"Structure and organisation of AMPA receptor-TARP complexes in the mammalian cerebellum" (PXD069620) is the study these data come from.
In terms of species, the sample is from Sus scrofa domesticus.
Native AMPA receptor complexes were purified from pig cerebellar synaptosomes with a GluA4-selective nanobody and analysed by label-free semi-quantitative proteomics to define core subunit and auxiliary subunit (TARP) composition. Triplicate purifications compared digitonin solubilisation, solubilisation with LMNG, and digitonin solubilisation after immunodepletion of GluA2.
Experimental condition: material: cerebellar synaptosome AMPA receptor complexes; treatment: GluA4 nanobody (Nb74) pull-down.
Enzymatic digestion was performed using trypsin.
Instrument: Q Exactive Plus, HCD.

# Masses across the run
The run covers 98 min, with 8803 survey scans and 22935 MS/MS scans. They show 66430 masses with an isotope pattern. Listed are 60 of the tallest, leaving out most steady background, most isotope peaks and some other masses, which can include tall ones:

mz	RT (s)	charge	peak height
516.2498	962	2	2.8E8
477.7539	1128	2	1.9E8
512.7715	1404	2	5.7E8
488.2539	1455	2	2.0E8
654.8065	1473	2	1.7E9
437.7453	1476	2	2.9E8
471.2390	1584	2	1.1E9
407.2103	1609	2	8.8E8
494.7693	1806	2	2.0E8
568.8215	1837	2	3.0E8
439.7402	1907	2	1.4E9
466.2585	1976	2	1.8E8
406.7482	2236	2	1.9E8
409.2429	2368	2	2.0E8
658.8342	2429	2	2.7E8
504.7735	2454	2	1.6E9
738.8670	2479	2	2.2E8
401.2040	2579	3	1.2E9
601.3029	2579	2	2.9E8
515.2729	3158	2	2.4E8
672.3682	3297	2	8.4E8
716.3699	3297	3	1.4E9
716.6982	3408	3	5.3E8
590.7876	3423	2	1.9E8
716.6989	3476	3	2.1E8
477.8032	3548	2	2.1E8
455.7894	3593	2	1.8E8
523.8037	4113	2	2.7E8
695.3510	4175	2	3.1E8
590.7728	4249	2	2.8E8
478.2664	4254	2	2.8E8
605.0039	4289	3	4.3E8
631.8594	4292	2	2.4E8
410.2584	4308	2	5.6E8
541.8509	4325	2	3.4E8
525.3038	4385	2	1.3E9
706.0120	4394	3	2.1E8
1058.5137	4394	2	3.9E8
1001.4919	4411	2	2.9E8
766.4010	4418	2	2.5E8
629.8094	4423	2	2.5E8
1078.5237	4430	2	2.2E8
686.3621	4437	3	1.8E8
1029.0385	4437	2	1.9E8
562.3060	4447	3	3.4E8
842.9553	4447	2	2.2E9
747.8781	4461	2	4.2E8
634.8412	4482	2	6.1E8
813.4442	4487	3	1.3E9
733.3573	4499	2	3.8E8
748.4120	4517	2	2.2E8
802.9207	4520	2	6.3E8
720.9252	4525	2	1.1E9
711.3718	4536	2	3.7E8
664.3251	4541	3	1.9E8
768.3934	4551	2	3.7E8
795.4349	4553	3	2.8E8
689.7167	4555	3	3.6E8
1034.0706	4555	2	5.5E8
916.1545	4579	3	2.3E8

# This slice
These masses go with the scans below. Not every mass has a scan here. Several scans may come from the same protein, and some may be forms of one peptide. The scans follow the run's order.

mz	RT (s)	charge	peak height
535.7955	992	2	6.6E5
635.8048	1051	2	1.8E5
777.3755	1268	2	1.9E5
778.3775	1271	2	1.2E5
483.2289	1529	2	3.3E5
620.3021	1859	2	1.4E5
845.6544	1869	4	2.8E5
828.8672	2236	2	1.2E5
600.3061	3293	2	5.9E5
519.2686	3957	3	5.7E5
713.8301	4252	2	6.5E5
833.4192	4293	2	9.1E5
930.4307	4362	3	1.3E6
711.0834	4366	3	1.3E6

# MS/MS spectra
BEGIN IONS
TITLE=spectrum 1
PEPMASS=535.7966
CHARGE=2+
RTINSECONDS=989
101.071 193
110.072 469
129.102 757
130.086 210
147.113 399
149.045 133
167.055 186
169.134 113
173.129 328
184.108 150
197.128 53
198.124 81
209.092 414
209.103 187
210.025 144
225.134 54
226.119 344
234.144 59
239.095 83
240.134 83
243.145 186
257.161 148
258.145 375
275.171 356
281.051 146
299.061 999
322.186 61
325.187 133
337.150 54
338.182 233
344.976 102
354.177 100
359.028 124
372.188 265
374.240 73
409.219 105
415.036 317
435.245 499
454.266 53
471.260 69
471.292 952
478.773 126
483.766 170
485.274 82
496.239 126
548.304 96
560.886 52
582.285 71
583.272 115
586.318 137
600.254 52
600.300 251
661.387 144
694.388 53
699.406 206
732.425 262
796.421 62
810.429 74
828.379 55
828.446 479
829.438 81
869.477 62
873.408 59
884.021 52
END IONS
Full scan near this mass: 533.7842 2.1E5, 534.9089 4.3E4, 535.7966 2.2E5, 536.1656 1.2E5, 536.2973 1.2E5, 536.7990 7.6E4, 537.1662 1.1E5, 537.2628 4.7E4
Peak labels:
147.113 → y1
275.171 → y2
374.240 → y3
471.292 → y4
586.318 → y5
699.406 → y6
828.446 → y7
478.773 → y8^2+
243.145 → b2
372.188 → b3
485.274 → b4
600.300 → b5
796.421 → b7
129.102 → y1-H2O
130.086 → y1-NH3
257.161 → y2-H2O
258.145 → y2-NH3
454.266 → y4-NH3
810.429 → y7-H2O
225.134 → b2-H2O
226.119 → b2-NH3
354.177 → b3-H2O
582.285 → b5-H2O
583.272 → b5-NH3
325.187 → int(PVQ)
101.071 → immonium Q
Match: NKELDPVQK - high
Source protein: ATP synthase peripheral stalk subunit F6, mitochondrial (ATP5PF, P13618)

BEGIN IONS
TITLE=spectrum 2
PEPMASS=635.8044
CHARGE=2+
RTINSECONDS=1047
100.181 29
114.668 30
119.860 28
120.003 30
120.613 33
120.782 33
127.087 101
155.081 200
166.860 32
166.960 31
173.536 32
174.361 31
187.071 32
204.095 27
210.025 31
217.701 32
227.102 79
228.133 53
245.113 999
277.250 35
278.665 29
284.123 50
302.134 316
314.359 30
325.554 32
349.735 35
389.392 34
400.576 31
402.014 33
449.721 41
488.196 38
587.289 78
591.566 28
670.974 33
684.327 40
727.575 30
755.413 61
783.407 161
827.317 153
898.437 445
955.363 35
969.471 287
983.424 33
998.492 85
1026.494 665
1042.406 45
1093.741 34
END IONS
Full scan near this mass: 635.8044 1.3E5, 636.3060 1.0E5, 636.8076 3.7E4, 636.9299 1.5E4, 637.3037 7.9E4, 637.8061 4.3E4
Peak labels:
245.113 → y2
302.134 → y3
488.196 → y5
587.289 → b6
783.407 → b8
898.437 → b9
449.721 → b9^2+
969.471 → b10
1026.494 → b11
227.102 → y2-H2O
284.123 → y3-H2O
755.413 → a8
998.492 → a11
127.087 → int(GP-CO)
155.081 → int(GP)
187.071 → int(DA)
Match: RQTSGGPVDAGPE - fairly high
Source protein: ATP synthase peripheral stalk subunit F6, mitochondrial (ATP5PF, P13618)

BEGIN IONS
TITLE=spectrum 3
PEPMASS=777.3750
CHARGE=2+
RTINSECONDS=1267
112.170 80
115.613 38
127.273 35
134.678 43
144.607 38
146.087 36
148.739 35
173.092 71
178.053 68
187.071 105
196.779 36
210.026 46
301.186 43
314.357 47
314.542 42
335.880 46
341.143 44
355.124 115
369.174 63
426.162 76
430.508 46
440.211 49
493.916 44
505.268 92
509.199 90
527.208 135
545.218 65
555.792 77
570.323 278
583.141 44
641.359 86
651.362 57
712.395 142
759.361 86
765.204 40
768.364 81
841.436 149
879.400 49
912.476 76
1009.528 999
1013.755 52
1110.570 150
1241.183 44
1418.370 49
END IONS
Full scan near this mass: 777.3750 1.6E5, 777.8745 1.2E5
Peak labels:
301.186 → y3
570.323 → y6
641.359 → y7
712.395 → y8
841.436 → y9
912.476 → y10
1009.528 → y11
505.268 → y11^2+
1110.570 → y12
555.792 → y12^2+
187.071 → b2
545.218 → b6
355.124 → b4-H2O
426.162 → b5-H2O
527.208 → b6-H2O
768.364 → precursor-H2O^2+
173.092 → int(AT)
369.174 → int(PAEA)
440.211 → int(PAEAA)
Match: EGEGATPAEAAPATGPK - high
Source protein: Neuromodulin (GAP43, A0A8D1E8U9)

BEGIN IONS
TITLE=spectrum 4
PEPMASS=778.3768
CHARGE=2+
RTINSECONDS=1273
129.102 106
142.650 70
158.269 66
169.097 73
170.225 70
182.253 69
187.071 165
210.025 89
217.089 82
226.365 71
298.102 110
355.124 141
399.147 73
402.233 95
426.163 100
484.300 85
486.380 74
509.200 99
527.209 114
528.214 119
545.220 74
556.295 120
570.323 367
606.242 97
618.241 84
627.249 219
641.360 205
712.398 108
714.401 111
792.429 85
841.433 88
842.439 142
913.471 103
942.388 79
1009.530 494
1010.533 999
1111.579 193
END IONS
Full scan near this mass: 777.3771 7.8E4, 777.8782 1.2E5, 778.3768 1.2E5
Peak labels:
402.233 → y4
570.323 → y6
641.360 → y7
712.398 → y8
841.433 → y9
1009.530 → y11
187.071 → b2
545.220 → b6
129.102 → y1-H2O
298.102 → b3-H2O
355.124 → b4-H2O
426.163 → b5-H2O
527.209 → b6-H2O
528.214 → b6-H2O 13C
842.439 → y9 13C
1010.533 → y11 13C
Match: EGEGATPAEAAPATGPK picked at isotope +2 - fairly high
Source protein: Neuromodulin (GAP43, A0A8D1E8U9)

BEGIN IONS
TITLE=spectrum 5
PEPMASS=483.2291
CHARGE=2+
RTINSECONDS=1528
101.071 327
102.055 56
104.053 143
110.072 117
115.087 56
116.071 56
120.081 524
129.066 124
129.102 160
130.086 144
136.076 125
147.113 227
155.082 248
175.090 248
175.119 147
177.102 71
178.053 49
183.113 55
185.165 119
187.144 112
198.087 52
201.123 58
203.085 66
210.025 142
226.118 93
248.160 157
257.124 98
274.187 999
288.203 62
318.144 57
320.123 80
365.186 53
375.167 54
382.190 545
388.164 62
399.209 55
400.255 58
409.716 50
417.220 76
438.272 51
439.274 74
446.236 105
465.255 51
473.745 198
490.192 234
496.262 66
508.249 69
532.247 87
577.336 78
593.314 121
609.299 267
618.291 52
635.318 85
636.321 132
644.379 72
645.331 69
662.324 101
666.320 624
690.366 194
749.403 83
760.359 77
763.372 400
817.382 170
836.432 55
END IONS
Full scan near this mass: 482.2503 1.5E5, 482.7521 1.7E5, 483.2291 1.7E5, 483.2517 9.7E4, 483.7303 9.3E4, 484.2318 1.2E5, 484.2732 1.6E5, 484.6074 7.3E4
Peak labels:
175.119 → y1
274.187 → y2
446.236 → y4
609.299 → y5
666.320 → y6
763.372 → y7
382.190 → y7^2+
203.085 → b2
817.382 → y8-NH3
175.090 → a2
155.082 → int(PG)
226.118 → int(APG)
318.144 → int(PGY)
375.167 → int(PGYG)
490.192 → int(PGYGD)
104.053 → immonium M
136.076 → immonium Y
Match: MAPGYGDVR - high
Source protein: Trafficking protein particle complex subunit 13 (A0A8D1IM38)

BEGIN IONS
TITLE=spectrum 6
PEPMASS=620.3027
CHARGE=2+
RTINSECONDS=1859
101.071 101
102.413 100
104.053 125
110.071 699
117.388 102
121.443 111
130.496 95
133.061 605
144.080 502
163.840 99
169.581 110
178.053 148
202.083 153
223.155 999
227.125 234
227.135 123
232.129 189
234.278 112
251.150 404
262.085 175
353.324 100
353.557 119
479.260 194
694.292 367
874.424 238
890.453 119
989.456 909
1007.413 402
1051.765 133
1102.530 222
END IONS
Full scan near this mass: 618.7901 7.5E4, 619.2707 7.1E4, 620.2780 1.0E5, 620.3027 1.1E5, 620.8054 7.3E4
Peak labels:
874.424 → y8
989.456 → y9
1102.530 → y10
251.150 → b2
479.260 → b4
223.155 → a2
110.071 → immonium H
Match: HIDLVEGDEGR - medium
Source protein: Hexokinase-2 (HKDC1, A0A8D0YV73), if the peptide is right

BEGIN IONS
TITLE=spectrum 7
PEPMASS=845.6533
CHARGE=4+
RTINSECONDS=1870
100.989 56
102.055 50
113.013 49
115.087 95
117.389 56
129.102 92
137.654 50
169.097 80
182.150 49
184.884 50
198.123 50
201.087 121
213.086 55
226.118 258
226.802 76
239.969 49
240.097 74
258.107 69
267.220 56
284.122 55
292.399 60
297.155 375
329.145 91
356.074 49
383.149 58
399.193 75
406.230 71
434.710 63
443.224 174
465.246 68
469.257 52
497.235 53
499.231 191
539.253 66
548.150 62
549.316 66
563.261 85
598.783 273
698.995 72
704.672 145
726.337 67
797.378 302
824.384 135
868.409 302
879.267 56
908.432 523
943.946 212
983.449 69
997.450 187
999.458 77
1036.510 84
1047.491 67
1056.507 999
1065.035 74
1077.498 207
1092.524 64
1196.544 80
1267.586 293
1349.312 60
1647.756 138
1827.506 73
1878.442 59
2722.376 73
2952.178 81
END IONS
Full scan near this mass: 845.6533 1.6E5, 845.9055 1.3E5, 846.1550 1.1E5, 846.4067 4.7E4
Peak labels:
406.230 → y4
1077.498 → y11
539.253 → y11^2+
1647.756 → y16
824.384 → y16^2+
908.432 → y18^2+
943.946 → y19^2+
1056.507 → y21^2+
704.672 → y21^3+
443.224 → b5
726.337 → b8
797.378 → b9
399.193 → b9^2+
868.409 → b10
434.710 → b10^2+
997.450 → b11
499.231 → b11^2+
563.261 → b12^2+
1196.544 → b13
598.783 → b13^2+
1267.586 → b14
129.102 → y1-H2O
999.458 → y20-NH3^2+
1047.491 → y21-H2O^2+
169.097 → b2-NH3
297.155 → b3-H2O
198.123 → int(PQ-CO)
201.087 → int(AE)
213.086 → int(PD)
226.118 → int(PQ)
240.097 → int(EQ-H2O)
258.107 → int(EQ)
284.122 → int(APD)
329.145 → int(AEQ)
465.246 → int(PQAPA)
102.055 → immonium E
Match: KGEGAPDAAAEQAAPQAPAPSEEKPGSAETESATK picked at isotope +1 - fairly high
Source protein: Neuromodulin (GAP43, A0A8D1E8U9)

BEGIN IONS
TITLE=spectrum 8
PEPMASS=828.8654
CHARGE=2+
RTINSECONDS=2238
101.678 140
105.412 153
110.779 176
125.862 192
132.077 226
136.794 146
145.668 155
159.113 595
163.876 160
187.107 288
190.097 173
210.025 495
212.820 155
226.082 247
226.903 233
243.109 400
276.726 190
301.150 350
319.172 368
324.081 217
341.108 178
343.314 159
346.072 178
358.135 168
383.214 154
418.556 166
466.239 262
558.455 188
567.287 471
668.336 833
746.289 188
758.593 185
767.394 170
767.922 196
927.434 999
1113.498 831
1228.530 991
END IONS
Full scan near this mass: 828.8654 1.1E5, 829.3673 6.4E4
Peak labels:
319.172 → y3
466.239 → y4
567.287 → y5
668.336 → y6
927.434 → y8
1113.498 → y10
1228.530 → y11
187.107 → b2
301.150 → b3
159.113 → a2
243.109 → int(NQ)
358.135 → int(NQD)
Match: SVNQDGEC[Carbamidomethyl]VTTFGSR - high
Source protein: Trafficking protein particle complex subunit 13 (A0A8D1IM38)

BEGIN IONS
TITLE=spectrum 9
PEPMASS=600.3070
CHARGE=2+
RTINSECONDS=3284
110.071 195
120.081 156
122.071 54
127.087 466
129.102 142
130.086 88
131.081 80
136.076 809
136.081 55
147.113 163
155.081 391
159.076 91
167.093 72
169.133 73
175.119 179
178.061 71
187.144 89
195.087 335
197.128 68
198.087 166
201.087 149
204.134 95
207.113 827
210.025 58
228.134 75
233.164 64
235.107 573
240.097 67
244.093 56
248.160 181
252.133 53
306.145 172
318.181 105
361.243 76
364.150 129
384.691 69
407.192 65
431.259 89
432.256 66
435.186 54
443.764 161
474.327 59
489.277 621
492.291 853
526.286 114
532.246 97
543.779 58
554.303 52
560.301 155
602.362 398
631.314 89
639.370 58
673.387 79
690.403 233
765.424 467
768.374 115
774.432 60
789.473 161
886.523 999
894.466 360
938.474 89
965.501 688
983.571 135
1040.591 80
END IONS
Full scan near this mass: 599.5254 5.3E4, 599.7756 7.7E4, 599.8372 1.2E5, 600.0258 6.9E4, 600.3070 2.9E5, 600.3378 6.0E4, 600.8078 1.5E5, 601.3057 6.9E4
Peak labels:
175.119 → y1
432.256 → y4
489.277 → y5
602.362 → y6
765.424 → y7
894.466 → y8
965.501 → y9
235.107 → b2
306.145 → b3
435.186 → b4
207.113 → a2
407.192 → a4
201.087 → int(AE)
228.134 → int(LGG)
364.150 → int(YAE)
136.076 → immonium Y
Match: AYAEYLGGSLR - high
Source protein: Protein-serine/threonine kinase (BCKDK, A0A5G2QFT3)

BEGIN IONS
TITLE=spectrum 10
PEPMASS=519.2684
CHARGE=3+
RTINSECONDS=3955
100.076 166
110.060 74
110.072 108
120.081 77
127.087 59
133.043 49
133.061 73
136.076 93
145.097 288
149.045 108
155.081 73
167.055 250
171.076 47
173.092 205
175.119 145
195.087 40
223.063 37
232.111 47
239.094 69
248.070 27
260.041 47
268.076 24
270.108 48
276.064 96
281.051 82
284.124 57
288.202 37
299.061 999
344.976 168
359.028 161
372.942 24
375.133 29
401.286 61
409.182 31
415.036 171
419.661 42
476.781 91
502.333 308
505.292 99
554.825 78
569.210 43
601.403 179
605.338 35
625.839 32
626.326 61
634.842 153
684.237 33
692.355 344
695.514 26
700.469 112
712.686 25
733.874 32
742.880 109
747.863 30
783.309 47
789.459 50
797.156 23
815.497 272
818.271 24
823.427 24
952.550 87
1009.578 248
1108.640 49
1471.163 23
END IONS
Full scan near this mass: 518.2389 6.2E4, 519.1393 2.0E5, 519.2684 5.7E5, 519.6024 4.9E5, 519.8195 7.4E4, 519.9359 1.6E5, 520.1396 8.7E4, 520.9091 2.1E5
Peak labels:
175.119 → y1
288.202 → y2
401.286 → y3
502.333 → y4
601.403 → y5
700.469 → y6
815.497 → y7
952.550 → y8
476.781 → y8^2+
1009.578 → y9
505.292 → y9^2+
1108.640 → y10
554.825 → y10^2+
634.842 → y11^2+
692.355 → y12^2+
742.880 → y13^2+
173.092 → b2
625.839 → y11-H2O^2+
626.326 → y11-NH3^2+
733.874 → y13-H2O^2+
155.081 → b2-H2O
270.108 → b3-H2O
419.661 → b8-H2O^2+
145.097 → a2
195.087 → int(GH)
248.070 → int(DC[Carbamidomethyl]-CO)
276.064 → int(DC[Carbamidomethyl])
375.133 → int(DC[Carbamidomethyl]V)
409.182 → int(VGHD)
110.072 → immonium H
133.043 → immonium C(cam)
Match: ATDC[Carbamidomethyl]VGHDVVTLLR - high
Source protein: Hexokinase-2 (HKDC1, A0A8D0YV73)

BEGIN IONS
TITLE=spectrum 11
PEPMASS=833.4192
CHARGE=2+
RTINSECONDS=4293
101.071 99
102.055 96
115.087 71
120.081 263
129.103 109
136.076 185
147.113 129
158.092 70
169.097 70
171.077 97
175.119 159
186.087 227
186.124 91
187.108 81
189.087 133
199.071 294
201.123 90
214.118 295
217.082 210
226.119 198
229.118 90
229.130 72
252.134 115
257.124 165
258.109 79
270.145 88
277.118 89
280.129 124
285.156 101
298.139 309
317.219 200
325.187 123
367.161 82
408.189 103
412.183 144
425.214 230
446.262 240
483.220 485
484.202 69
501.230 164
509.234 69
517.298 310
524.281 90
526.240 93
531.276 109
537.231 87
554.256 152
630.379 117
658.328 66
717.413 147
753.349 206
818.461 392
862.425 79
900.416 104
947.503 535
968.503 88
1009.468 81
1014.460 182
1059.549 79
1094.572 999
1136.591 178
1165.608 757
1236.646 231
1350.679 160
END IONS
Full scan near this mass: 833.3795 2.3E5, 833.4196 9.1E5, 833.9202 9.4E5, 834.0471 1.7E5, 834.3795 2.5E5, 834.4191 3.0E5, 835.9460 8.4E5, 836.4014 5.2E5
Peak labels:
147.113 → y1
317.219 → y3
446.262 → y4
517.298 → y5
630.379 → y6
717.413 → y7
818.461 → y8
947.503 → y9
1094.572 → y10
1165.608 → y11
1236.646 → y12
1350.679 → y13
217.082 → b2
501.230 → b5
129.103 → y1-H2O
199.071 → b2-H2O
298.139 → b3-H2O
412.183 → b4-H2O
483.220 → b5-H2O
484.202 → b5-NH3
554.256 → b6-H2O
102.055 → a1
189.087 → a2
158.092 → int(NA-CO)
169.097 → int(SV-H2O)
186.087 → int(NA)
186.124 → int(VN-CO)
187.108 → int(SV)
201.123 → int(SL)
214.118 → int(VN)
257.124 → int(NAA)
258.109 → int(AEG)
277.118 → int(FE)
285.156 → int(VNA)
120.081 → immonium F
Match: ESVNAAFETSLAEGLK - high
Source protein: Enoyl-CoA hydratase, mitochondrial (A0A8D0VUG3)

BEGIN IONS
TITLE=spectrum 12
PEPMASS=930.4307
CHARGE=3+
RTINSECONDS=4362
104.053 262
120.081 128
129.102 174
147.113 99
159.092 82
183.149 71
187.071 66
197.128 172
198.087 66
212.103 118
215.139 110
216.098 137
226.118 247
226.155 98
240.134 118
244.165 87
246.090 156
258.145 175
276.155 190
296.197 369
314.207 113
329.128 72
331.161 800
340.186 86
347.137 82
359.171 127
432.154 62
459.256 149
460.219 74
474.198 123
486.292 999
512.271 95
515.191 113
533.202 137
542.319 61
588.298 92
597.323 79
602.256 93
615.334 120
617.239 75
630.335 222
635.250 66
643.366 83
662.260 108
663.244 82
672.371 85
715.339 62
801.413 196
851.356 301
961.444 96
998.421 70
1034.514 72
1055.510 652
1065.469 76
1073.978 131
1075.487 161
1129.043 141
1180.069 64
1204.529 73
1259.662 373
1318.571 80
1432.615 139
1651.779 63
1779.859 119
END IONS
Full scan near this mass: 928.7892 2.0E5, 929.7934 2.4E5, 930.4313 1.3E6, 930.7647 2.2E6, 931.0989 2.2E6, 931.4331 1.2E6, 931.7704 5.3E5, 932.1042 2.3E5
Peak labels:
331.161 → y3
459.256 → y4
588.298 → y5
1034.514 → y9
1259.662 → y11
630.335 → y11^2+
1055.510 → y18^2+
1129.043 → y19^2+
187.071 → b2
432.154 → b4
533.202 → b5
216.098 → y2-H2O
515.191 → b5-H2O
662.260 → b6-H2O
663.244 → b6-NH3
329.128 → int(MNT-H2O)
347.137 → int(MNT)
359.171 → int(FPN)
460.219 → int(NTFP)
672.371 → int(PKFEAV)
104.053 → immonium M
120.081 → immonium F
Match: ADMNTFPNFTFEDPKFEAVEKPQS - fairly high
Source protein: ATP synthase peripheral stalk subunit F6, mitochondrial (ATP5PF, P13618)

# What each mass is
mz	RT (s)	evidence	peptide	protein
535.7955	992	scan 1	NKELDPVQK	ATP5PF
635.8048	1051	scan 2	RQTSGGPVDAGPE	ATP5PF
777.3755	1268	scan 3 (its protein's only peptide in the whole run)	EGEGATPAEAAPATGPK	GAP43 (rests on one peptide)
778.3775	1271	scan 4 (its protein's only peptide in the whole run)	EGEGATPAEAAPATGPK picked at isotope +2	GAP43 (rests on one peptide)
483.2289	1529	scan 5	MAPGYGDVR	Trafficking protein particle complex subunit 13 (A0A8D1IM38)
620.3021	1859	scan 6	HIDLVEGDEGR (uncertain)	HKDC1, if the peptide is right
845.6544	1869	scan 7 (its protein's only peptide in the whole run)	KGEGAPDAAAEQAAPQAPAPSEEKPGSAETESATK picked at isotope +1	GAP43 (rests on one peptide)
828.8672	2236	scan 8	SVNQDGEC[Carbamidomethyl]VTTFGSR	Trafficking protein particle complex subunit 13 (A0A8D1IM38)
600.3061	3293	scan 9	AYAEYLGGSLR	BCKDK
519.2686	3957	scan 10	ATDC[Carbamidomethyl]VGHDVVTLLR	HKDC1
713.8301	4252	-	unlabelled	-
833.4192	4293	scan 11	ESVNAAFETSLAEGLK	Enoyl-CoA hydratase, mitochondrial (A0A8D0VUG3)
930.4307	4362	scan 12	ADMNTFPNFTFEDPKFEAVEKPQS	ATP5PF
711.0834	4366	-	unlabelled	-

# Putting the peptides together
- Scans 1, 2 and 12: 3 peptides of ATP synthase peripheral stalk subunit F6, mitochondrial (ATP5PF, P13618). These scans cover residues 1-9, 22-34 and 53-76 of its 76 residues.
- Scans 3, 4 and 7: 2 peptides of Neuromodulin (GAP43, A0A8D1E8U9). These scans cover residues 82-98 and 114-148 of its 244 residues.
- Scans 5 and 8: 2 peptides of Trafficking protein particle complex subunit 13 (A0A8D1IM38). These scans cover residues 352-366 and 425-433 of its 554 residues.